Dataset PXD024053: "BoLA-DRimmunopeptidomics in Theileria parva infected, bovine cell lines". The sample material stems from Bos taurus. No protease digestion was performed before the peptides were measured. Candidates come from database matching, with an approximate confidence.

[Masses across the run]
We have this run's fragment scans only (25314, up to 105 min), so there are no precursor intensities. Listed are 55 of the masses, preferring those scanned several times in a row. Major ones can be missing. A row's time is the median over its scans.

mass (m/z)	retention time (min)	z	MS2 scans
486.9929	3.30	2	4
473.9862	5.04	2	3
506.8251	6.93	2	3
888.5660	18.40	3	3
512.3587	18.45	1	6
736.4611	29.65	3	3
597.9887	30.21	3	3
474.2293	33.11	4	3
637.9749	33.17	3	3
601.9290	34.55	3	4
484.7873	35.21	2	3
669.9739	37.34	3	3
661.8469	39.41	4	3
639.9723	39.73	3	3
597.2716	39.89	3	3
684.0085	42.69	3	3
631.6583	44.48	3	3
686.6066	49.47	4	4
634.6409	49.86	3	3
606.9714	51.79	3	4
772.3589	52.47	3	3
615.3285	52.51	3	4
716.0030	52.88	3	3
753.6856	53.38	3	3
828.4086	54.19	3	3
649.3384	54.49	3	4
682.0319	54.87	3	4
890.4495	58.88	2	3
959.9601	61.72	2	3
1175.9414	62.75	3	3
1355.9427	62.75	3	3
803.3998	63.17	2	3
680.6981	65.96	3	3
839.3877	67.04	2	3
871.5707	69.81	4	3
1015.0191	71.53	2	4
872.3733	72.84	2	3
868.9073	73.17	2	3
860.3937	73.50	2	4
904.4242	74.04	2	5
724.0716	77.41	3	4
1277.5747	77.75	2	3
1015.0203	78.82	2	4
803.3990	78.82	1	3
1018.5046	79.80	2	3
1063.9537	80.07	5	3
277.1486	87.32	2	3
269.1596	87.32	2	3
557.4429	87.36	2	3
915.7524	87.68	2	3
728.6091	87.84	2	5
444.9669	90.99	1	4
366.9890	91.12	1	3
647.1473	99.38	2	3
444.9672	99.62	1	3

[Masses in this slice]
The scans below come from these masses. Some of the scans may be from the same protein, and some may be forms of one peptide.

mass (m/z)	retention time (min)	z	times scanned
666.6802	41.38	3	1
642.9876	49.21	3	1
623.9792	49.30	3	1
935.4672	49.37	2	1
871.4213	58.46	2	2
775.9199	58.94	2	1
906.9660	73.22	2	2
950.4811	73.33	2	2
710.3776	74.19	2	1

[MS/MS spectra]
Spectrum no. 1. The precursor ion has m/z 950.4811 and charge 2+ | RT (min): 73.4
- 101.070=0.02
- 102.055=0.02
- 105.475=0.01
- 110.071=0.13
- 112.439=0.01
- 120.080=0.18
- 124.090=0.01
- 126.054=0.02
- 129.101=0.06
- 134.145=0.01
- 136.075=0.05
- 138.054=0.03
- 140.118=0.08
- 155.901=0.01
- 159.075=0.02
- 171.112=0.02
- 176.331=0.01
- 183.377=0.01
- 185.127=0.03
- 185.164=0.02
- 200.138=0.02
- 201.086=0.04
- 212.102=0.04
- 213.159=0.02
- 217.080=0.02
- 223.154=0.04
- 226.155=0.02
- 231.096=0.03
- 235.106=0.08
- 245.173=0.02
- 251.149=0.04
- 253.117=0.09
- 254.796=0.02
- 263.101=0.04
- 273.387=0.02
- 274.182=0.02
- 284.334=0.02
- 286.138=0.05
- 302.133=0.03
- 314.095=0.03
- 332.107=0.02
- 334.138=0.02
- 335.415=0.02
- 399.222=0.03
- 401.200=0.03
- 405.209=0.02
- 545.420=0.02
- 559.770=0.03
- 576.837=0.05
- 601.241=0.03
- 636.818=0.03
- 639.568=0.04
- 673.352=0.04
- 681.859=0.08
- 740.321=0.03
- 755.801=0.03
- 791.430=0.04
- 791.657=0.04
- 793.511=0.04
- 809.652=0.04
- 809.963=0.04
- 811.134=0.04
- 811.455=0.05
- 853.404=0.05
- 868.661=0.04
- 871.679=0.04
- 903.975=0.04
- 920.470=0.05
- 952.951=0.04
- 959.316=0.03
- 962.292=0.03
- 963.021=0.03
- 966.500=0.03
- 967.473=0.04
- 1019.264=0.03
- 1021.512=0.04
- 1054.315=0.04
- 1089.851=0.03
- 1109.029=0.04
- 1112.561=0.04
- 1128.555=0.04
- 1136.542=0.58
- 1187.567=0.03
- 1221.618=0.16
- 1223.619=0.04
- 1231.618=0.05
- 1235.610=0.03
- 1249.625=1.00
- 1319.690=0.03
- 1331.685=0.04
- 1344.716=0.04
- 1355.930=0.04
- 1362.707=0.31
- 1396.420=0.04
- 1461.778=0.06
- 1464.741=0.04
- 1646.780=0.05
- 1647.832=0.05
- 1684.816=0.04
Annotated peaks:
  102.055 immonium E
  120.080 immonium F
  136.075 immonium Y
  171.112 internal-VA
  185.127 b2
  185.164 internal-IV-CO
  213.159 internal-IV
  217.080 internal-DT
  231.096 internal-ET
  235.106 y2-H2O
  253.117 y2
  263.101 internal-DF
  286.138 internal-VAD
  334.138 internal-ADF
  399.222 internal-IVAD
  401.200 b4
  559.770 b10-H2O(2+)
  673.352 b12-NH3(2+)
  681.859 b12(2+)
  791.430 b7
  920.470 b8
  1021.512 b9
  1136.542 b10
  1231.618 b11-H2O
  1249.625 b11
  1362.707 b12
  1461.778 b13
  1647.832 b15
Top candidate: IADTYKVETDIIVADFS [very high]
Source protein: Inactive hydroxysteroid dehydrogenase-like protein 1 (HSDL1, A5PJF6)

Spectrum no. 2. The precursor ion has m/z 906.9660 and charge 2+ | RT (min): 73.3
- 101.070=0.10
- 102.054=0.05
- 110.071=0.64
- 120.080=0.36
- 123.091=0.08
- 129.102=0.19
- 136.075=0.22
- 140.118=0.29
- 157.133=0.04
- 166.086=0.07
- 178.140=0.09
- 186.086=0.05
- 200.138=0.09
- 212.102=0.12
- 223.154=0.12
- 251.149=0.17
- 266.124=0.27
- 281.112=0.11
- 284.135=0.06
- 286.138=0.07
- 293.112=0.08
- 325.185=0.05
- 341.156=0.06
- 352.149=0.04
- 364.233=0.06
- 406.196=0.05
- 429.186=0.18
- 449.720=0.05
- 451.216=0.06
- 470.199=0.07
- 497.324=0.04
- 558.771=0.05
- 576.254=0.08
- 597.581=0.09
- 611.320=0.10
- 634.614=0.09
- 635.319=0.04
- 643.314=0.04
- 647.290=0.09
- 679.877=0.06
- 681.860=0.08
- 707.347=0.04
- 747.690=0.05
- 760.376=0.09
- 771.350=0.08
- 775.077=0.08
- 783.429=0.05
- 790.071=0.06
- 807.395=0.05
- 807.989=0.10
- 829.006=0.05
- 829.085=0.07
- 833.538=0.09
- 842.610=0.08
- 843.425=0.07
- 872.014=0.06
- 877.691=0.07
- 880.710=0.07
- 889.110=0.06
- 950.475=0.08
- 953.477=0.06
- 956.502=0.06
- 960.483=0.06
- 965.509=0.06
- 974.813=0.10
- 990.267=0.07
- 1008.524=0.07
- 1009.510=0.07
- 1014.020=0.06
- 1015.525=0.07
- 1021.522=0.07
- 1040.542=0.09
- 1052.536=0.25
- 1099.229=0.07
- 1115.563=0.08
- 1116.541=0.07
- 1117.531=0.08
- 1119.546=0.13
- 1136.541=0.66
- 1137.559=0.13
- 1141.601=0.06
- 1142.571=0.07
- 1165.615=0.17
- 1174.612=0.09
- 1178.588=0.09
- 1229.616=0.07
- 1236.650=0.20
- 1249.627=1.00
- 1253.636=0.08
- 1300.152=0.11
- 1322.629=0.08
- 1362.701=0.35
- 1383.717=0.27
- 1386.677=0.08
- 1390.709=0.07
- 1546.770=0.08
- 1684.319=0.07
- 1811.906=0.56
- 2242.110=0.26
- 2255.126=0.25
Compared with scan 1, the neutral mass is about 87.03 Da lighter. Shared peaks include scan 1's b9, b10, b11, b12 and b12(2+). Shifted by that mass: scan 1's y2 to 166.086 (y1 here).
Annotated peaks:
  102.054 immonium E
  120.080 immonium F
  136.075 immonium Y
  157.133 a2
  166.086 y1
  281.112 y2
  286.138 internal-VAD
  352.149 y3
  451.216 y4
  681.860 b12(2+)
  1021.522 b9
  1136.541 b10
  1249.627 b11
  1362.701 b12
Top candidate: IADTYKVETDIIVADF [high]
Source protein: Inactive hydroxysteroid dehydrogenase-like protein 1 (HSDL1, A5PJF6)

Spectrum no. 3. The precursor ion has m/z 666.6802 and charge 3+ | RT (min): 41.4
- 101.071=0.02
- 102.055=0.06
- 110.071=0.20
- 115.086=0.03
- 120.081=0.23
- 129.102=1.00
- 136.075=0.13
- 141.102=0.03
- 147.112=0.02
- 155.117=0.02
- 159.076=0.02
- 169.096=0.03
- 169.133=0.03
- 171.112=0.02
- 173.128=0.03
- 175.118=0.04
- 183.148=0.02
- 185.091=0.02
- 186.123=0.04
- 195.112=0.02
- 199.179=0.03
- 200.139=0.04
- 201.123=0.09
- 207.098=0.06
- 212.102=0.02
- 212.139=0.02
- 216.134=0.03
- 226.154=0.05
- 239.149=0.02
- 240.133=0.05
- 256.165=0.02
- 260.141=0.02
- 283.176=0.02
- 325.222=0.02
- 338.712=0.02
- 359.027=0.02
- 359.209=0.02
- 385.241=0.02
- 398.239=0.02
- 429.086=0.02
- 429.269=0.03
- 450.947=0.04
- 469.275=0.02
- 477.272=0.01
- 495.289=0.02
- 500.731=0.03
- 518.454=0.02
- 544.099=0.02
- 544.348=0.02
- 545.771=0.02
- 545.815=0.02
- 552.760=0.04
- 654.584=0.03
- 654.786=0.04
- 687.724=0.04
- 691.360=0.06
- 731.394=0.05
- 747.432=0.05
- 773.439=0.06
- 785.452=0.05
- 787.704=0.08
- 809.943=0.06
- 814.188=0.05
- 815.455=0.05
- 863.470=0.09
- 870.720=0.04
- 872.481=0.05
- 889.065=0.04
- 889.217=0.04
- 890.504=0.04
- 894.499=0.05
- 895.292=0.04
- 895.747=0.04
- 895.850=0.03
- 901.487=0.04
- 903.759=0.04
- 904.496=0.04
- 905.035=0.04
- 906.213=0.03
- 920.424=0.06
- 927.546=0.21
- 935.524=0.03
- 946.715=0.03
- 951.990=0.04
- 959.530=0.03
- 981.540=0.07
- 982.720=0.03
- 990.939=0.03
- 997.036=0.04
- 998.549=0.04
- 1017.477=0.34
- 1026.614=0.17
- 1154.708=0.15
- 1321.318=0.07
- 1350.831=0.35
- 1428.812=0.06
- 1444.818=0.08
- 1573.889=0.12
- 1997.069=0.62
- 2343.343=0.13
Annotated peaks:
  102.055 immonium E
  120.081 immonium F
  129.102 y1-H2O
  147.112 y1
  171.112 b3-NH3(2+)
  200.139 y2-H2O
  201.123 y2-NH3
  212.139 b2-H2O
  469.275 b4-H2O
  500.731 y10-NH3(2+)
  552.760 y11(2+)
  691.360 y7
  747.432 b6
  894.499 b7
  920.424 y9
  981.540 b8
  1017.477 y10
Top candidate: KTKEFLFSPNDSASDIAK [high]
Source protein: Ubiquitin-like protein 3 (UBL3, Q2TA46)

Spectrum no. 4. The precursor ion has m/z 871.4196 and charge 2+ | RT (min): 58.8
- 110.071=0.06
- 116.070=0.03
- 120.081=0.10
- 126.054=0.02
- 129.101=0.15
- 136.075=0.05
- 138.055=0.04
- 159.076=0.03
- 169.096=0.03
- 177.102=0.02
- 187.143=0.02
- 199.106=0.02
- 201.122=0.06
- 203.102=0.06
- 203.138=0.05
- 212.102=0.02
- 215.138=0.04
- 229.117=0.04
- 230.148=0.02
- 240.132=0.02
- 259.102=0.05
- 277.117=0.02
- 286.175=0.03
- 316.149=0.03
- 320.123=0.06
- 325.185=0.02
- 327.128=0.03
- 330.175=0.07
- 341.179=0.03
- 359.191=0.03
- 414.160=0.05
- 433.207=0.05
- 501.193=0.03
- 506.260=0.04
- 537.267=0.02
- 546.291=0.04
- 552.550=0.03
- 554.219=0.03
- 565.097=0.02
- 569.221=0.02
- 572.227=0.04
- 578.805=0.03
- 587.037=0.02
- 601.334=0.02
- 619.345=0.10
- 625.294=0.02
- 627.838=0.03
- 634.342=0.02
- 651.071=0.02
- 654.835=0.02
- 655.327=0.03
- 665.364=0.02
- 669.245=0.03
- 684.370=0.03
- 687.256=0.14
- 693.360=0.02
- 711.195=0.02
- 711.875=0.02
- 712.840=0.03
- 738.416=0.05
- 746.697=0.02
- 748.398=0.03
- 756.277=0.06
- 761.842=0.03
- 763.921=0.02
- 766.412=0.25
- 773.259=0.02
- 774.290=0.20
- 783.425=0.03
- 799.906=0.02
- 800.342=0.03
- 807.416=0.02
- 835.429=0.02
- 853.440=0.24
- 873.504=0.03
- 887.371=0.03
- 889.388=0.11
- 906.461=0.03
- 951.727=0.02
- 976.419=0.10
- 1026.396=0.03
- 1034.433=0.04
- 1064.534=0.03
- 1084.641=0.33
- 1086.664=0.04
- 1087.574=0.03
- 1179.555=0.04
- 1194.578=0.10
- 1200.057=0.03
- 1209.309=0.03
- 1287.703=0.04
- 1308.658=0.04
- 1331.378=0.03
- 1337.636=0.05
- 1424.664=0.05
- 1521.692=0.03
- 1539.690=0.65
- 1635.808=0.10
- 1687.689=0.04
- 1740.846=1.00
Annotated peaks:
  120.081 immonium F
  203.138 y2
  230.148 b2
  316.149 internal-SDI
  327.128 internal-PND
  341.179 b3-H2O
  359.191 b3
  414.160 internal-SPND
  506.260 b4
  537.267 internal-EFLF
  572.227 internal-PNDSAS
  601.334 b5-H2O
  619.345 b5
  625.294 b11-NH3(2+)
  712.840 b13(2+)
  738.416 a6
  748.398 b6-H2O
  761.842 b14-NH3(2+)
  766.412 b6
  835.429 b7-H2O
  853.440 b7
  889.388 y9
  976.419 y10
  1064.534 b9
  1179.555 b10
  1337.636 b12
  1424.664 b13
  1521.692 b14-H2O
  1539.690 b14
Top candidate: TKEFLFSPNDSASDIA [very high]
Source protein: Ubiquitin-like protein 3 (UBL3, Q2TA46)

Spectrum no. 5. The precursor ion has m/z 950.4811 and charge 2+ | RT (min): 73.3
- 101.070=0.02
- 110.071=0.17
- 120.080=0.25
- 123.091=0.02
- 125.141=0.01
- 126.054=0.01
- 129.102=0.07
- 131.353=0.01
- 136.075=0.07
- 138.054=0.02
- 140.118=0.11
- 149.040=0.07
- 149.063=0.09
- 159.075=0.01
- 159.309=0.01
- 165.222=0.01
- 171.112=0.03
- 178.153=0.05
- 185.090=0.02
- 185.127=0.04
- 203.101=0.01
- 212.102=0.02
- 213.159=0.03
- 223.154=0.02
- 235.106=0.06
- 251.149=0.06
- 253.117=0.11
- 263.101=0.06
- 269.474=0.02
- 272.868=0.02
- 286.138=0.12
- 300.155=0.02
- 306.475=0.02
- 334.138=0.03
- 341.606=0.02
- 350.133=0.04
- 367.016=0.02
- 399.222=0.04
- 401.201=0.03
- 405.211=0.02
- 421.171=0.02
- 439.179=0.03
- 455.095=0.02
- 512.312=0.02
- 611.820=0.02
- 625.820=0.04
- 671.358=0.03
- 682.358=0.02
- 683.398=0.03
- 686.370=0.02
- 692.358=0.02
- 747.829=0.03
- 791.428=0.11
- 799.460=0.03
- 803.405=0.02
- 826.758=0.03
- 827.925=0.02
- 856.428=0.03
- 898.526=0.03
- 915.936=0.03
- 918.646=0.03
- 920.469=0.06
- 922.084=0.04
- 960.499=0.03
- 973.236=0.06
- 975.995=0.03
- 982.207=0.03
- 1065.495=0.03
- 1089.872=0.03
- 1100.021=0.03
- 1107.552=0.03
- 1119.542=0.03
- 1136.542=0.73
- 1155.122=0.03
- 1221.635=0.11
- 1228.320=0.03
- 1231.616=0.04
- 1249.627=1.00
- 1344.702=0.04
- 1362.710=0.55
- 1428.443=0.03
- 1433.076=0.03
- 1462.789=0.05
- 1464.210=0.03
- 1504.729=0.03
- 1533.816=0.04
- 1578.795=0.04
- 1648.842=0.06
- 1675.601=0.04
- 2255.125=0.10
Same precursor as scan 1 and at about the same time. Shared peaks include scan 1's b2, b4, b7, b8, b10, b11, b12 and y2.
Annotated peaks:
  120.080 immonium F
  136.075 immonium Y
  171.112 internal-VA
  185.127 b2
  213.159 internal-IV
  235.106 y2-H2O
  253.117 y2
  263.101 internal-DF
  286.138 internal-VAD
  300.155 b3
  334.138 internal-ADF
  350.133 y3-H2O
  399.222 internal-IVAD
  401.201 b4
  421.171 y4-H2O
  439.179 y4
  692.358 b6
  791.428 b7
  920.469 b8
  1136.542 b10
  1221.635 a11
  1231.616 b11-H2O
  1249.627 b11
  1344.702 b12-H2O
  1362.710 b12
Top candidate: IADTYKVETDIIVADFS [very high]
Source protein: Inactive hydroxysteroid dehydrogenase-like protein 1 (HSDL1, A5PJF6)

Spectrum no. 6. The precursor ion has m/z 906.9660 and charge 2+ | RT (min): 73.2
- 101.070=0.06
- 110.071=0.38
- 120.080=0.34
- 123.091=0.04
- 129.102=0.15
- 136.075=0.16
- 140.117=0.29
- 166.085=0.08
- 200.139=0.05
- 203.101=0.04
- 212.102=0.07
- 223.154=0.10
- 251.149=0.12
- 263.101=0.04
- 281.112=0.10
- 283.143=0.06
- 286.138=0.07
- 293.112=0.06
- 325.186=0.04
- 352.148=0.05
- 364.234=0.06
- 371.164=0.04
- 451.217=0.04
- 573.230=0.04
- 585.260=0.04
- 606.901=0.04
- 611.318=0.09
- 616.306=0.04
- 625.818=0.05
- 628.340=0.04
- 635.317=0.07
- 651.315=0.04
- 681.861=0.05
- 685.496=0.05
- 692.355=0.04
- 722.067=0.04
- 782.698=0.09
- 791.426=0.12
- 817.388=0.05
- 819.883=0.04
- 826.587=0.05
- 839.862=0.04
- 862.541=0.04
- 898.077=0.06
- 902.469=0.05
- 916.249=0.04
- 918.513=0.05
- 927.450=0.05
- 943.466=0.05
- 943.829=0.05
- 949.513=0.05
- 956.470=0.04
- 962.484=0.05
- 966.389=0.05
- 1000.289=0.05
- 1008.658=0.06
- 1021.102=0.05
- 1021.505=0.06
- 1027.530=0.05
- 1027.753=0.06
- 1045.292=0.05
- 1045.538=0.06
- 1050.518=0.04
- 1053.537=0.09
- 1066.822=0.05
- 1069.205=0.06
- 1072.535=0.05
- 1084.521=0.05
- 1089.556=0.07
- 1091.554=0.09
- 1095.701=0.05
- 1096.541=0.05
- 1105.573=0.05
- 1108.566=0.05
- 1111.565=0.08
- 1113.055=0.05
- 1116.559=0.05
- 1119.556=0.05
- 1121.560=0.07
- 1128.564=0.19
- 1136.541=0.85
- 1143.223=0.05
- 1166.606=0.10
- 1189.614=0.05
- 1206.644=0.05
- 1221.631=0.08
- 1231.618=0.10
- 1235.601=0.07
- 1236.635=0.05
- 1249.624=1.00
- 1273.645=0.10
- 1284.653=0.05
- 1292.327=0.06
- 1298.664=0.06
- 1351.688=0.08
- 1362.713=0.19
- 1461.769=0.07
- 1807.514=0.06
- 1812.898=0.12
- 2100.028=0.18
The same precursor as scan 2 and at about the same time. Recurring here: that scan's b10, b11, b12, b12(2+), y1, y2, y3 and y4.
Annotated peaks:
  120.080 immonium F
  136.075 immonium Y
  166.085 y1
  263.101 y2-H2O
  281.112 y2
  286.138 internal-VAD
  352.148 y3
  451.217 y4
  616.306 b11-H2O(2+)
  681.861 b12(2+)
  692.355 b6
  791.426 b7
  1021.505 b9
  1121.560 y10
  1136.541 b10
  1221.631 a11
  1231.618 b11-H2O
  1249.624 b11
  1362.713 b12
  1461.769 b13
Top candidate: IADTYKVETDIIVADF [very high]
Source protein: Inactive hydroxysteroid dehydrogenase-like protein 1 (HSDL1, A5PJF6)

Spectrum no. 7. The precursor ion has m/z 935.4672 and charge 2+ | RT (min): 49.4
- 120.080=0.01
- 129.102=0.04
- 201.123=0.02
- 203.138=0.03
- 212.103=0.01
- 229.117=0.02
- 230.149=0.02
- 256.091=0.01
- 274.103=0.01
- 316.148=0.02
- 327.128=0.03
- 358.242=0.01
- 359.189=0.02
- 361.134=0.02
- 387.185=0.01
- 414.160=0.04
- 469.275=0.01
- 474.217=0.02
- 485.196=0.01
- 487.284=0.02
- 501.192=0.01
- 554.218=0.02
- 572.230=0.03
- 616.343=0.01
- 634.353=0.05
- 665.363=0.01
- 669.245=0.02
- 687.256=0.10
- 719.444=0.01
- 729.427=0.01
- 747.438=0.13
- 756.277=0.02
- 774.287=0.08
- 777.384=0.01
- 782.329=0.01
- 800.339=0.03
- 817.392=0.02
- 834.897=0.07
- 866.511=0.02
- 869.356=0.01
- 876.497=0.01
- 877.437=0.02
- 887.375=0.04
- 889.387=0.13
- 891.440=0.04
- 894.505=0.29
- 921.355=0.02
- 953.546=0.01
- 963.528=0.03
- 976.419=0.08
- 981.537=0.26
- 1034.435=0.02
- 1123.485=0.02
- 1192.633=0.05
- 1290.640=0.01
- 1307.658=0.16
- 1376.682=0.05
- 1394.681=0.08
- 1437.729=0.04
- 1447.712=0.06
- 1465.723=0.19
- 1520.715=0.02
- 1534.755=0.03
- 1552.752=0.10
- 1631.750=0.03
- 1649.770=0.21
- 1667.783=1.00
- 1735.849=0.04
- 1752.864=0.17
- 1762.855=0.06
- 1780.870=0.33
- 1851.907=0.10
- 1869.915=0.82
Relative to scan 4, the neutral mass is about 128.10 Da heavier. Recurring here: that scan's y2, y9 and y10. Moved by the same mass: scan 4's b2 to 358.242 (b3 here), b3 to 487.284 (b4 here), b4 to 634.353 (b5 here), b5 to 747.438 (b6 here), b6 to 894.505 (b7 here).
Annotated peaks:
  120.080 immonium F
  201.123 internal-DI-CO
  203.138 y2
  212.103 internal-PN
  229.117 internal-DI
  230.149 b2
  256.091 internal-DSA-H2O
  274.103 internal-DSA
  316.148 internal-SDI
  327.128 internal-PND
  358.242 b3
  359.189 internal-TKE
  361.134 internal-DSAS
  387.185 y4-H2O
  414.160 internal-SPND
  469.275 b4-H2O
  485.196 internal-PNDSA
  487.284 b4
  572.230 internal-PNDSAS
  616.343 b5-H2O
  634.353 b5
  719.444 a6
  729.427 b6-H2O
  747.438 b6
  866.511 a7
  876.497 b7-H2O
  889.387 y9
  894.505 b7
  953.546 a8
  963.528 b8-H2O
  976.419 y10
  981.537 b8
  1123.485 y11
  1192.633 b10
  1290.640 b11-NH3
  1307.658 b11
  1376.682 b12-H2O
  1394.681 b12
  1437.729 a13
  1447.712 b13-H2O
  1465.723 b13
  1534.755 b14-H2O
  1552.752 b14
  1649.770 b15-H2O
  1667.783 b15
  1752.864 a16
  1762.855 b16-H2O
  1780.870 b16
  1869.915 prec
Top candidate: KTKEFLFSPNDSASDIA [very high]
Source protein: Ubiquitin-like protein 3 (UBL3, Q2TA46)

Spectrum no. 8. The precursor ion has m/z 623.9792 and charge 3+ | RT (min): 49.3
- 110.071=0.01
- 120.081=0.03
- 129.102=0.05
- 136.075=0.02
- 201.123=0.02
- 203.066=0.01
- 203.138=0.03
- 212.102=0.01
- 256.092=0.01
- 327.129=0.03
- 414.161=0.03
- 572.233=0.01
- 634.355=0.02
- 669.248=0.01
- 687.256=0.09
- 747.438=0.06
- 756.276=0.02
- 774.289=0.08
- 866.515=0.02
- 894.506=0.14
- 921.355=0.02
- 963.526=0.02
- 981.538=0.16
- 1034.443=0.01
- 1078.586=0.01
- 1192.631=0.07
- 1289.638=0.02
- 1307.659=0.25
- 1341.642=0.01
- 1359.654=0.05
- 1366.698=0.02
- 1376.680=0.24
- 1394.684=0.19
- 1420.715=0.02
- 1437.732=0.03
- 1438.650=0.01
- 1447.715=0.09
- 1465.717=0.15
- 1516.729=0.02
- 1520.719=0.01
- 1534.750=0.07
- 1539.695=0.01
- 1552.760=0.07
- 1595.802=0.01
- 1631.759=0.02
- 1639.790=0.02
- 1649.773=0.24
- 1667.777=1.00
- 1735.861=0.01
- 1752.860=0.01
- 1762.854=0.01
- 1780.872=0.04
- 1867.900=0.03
Same neutral mass as scan 7, at another charge and at about the same time. The peaks in common include scan 7's b10, b11, b12, b13, b14, b15, b16 and y2.
Annotated peaks:
  120.081 immonium F
  203.066 internal-DS
  203.138 y2
  212.102 internal-PN
  327.129 internal-PND
  414.161 internal-SPND
  572.233 internal-PNDSAS
  634.355 b5
  747.438 b6
  866.515 a7
  894.506 b7
  963.526 b8-H2O
  981.538 b8
  1078.586 b9
  1192.631 b10
  1289.638 b11-H2O
  1307.659 b11
  1366.698 a12
  1376.680 b12-H2O
  1394.684 b12
  1437.732 a13
  1447.715 b13-H2O
  1465.717 b13
  1534.750 b14-H2O
  1552.760 b14
  1639.790 a15
  1649.773 b15-H2O
  1667.777 b15
  1762.854 b16-H2O
  1780.872 b16
Top candidate: KTKEFLFSPNDSASDIA [very high]
Source protein: Ubiquitin-like protein 3 (UBL3, Q2TA46)

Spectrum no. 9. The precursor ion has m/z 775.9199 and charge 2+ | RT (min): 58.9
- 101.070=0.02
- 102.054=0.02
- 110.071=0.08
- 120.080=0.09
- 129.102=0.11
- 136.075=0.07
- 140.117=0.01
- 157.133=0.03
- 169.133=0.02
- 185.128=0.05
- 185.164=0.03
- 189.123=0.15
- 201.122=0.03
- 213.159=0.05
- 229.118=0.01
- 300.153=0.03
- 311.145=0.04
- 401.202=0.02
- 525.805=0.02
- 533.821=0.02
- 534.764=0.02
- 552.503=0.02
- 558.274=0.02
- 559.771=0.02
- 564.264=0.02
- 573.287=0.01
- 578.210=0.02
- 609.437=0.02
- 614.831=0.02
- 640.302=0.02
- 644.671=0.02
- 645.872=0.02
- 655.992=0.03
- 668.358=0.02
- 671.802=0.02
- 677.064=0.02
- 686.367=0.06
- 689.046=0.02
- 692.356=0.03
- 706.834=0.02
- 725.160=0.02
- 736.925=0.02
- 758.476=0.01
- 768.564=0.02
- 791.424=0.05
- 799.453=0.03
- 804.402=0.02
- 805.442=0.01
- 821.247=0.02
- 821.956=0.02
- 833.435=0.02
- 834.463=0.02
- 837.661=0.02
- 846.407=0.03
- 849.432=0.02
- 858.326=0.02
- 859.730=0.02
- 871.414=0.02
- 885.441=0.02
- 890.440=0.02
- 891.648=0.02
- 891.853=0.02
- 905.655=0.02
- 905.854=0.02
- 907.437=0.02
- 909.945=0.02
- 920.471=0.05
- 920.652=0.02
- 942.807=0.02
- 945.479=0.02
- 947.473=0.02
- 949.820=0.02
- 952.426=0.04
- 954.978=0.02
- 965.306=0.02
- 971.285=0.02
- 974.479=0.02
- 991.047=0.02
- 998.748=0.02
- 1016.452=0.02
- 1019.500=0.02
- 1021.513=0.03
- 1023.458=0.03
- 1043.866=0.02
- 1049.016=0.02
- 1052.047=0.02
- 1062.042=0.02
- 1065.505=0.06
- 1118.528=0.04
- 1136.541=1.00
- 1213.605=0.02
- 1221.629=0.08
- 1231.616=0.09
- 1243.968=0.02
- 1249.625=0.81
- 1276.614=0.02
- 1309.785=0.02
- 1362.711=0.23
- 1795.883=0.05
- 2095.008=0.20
Relative to scan 2, this peptide measures about 262.09 Da lighter. Shared peaks include scan 2's b9, b10, b11 and b12. Shifted by that mass: that scan's y4 to 189.123 (y2 here).
Annotated peaks:
  102.054 immonium E
  136.075 immonium Y
  157.133 a2
  185.128 b2
  185.164 internal-IV-CO
  189.123 y2
  201.122 internal-VE-CO
  213.159 internal-IV
  229.118 internal-VE
  300.153 b3
  401.202 b4
  559.771 b10-H2O(2+)
  564.264 b5
  692.356 b6
  791.424 b7
  920.471 b8
  1021.513 b9
  1118.528 b10-H2O
  1136.541 b10
  1221.629 a11
  1231.616 b11-H2O
  1249.625 b11
  1362.711 b12
Top candidate: IADTYKVETDIIVA [very high]
Source protein: Inactive hydroxysteroid dehydrogenase-like protein 1 (HSDL1, A5PJF6)

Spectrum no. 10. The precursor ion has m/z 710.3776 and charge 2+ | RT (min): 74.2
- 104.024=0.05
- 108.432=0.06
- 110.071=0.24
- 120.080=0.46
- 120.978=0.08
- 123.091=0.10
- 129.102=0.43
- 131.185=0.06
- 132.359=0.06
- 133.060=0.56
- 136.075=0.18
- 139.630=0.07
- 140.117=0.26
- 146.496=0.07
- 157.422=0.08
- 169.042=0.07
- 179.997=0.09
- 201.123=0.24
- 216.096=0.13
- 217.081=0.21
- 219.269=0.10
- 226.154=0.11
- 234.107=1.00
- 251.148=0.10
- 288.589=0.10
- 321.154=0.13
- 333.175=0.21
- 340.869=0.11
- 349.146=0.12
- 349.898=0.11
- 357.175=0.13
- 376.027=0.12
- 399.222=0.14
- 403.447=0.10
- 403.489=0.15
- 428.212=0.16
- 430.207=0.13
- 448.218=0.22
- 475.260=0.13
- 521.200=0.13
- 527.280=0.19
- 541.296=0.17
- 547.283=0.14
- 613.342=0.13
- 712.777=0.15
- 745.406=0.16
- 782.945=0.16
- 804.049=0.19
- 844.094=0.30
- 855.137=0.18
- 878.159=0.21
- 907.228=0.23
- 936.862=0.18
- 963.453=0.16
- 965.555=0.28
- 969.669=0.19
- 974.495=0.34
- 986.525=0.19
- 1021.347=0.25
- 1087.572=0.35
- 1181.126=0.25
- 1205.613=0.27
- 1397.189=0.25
Annotated peaks:
  120.080 immonium F
  133.060 y1
  216.096 y2-H2O
  217.081 y2-NH3
  234.107 y2
  321.154 a4
  333.175 y3
  349.146 b4
  357.175 internal-VAAD
  399.222 internal-DGLI
  430.207 b5-H2O
  448.218 b5
  547.283 b6
  974.495 b11
  1087.572 b12
Top candidate: GSGFVVAADGLIVTN [very high]
Source protein: Serine protease HTRA2, mitochondrial (HTRA2, A0JNK3)

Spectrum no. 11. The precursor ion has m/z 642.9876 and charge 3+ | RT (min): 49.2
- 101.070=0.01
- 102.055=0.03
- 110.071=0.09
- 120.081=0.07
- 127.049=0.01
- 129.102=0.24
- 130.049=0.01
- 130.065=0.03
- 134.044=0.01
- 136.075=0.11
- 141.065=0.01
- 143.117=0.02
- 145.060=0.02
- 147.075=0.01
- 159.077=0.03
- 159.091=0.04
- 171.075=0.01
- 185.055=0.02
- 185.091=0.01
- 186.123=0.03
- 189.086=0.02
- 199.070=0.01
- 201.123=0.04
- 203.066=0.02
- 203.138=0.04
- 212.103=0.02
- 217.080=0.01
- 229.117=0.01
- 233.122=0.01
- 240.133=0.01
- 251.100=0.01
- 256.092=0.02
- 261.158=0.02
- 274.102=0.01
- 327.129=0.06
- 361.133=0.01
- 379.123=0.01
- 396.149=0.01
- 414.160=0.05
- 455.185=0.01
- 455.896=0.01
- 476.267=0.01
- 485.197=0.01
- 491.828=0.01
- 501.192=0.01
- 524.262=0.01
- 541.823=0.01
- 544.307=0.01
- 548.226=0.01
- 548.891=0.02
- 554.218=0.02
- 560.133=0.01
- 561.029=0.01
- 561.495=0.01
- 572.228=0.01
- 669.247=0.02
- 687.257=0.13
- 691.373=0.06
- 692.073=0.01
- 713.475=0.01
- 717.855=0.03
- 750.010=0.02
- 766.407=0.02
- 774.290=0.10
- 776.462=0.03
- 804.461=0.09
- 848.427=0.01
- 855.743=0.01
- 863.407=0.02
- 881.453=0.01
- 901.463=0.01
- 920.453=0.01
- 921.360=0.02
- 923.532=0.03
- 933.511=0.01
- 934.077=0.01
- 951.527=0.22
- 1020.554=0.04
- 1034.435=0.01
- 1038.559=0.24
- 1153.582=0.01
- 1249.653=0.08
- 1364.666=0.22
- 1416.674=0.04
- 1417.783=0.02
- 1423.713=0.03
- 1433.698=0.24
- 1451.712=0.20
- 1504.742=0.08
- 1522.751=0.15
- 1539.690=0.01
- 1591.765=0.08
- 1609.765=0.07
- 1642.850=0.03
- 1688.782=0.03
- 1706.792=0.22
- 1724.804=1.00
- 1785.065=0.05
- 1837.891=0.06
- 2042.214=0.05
Compared with scan 7, this peptide measures about 57.02 Da heavier. The peaks in common include scan 7's y2. Moved by the same mass: scan 7's b4 to 544.307 (b5 here), b5 to 691.373 (b6 here), b6 to 804.461 (b7 here), b7 to 951.527 (b8 here), b8 to 1038.559 (b9 here).
Annotated peaks:
  102.055 immonium E
  120.081 immonium F
  141.065 internal-SA-H2O
  159.077 internal-SA
  185.055 internal-DS-H2O
  185.091 internal-SP
  186.123 b2
  201.123 internal-DI-CO
  203.066 internal-DS
  203.138 y2
  212.103 internal-PN
  229.117 internal-DI
  256.092 internal-DSA-H2O
  261.158 internal-FL
  274.102 internal-DSA
  327.129 internal-PND
  361.133 internal-DSAS
  414.160 internal-SPND
  476.267 b8(2+)
  485.197 internal-PNDSA
  544.307 b5
  572.228 internal-PNDSAS
  691.373 b6
  776.462 a7
  804.461 b7
  923.532 a8
  933.511 b8-H2O
  951.527 b8
  1020.554 b9-H2O
  1038.559 b9
  1249.653 b11
  1423.713 a13
  1433.698 b13-H2O
  1451.712 b13
  1504.742 b14-H2O
  1522.751 b14
  1591.765 b15-H2O
  1706.792 b16-H2O
  1724.804 b16
  1837.891 b17
Top candidate: GKTKEFLFSPNDSASDIA [very high]
Source protein: Ubiquitin-like protein 3 (UBL3, Q2TA46)

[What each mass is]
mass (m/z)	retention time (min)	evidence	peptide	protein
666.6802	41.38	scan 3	KTKEFLFSPNDSASDIAK	UBL3
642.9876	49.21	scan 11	GKTKEFLFSPNDSASDIA	UBL3
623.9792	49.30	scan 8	KTKEFLFSPNDSASDIA	UBL3
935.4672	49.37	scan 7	KTKEFLFSPNDSASDIA	UBL3
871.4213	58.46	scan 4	TKEFLFSPNDSASDIA	UBL3
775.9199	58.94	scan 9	IADTYKVETDIIVA	HSDL1
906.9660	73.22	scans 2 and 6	IADTYKVETDIIVADF	HSDL1
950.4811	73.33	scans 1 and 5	IADTYKVETDIIVADFS	HSDL1
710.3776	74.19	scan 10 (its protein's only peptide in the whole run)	GSGFVVAADGLIVTN	HTRA2 (rests on one peptide)

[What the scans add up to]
- Scans 1, 2, 5, 6 and 9: 3 peptides of Inactive hydroxysteroid dehydrogenase-like protein 1 (HSDL1, A5PJF6). These scans cover residues 111-127 of its 330 residues.
- Scans 3, 4, 7, 8 and 11: 4 peptides of Ubiquitin-like protein 3 (UBL3, Q2TA46). These scans cover residues 19-37 of its 117 residues.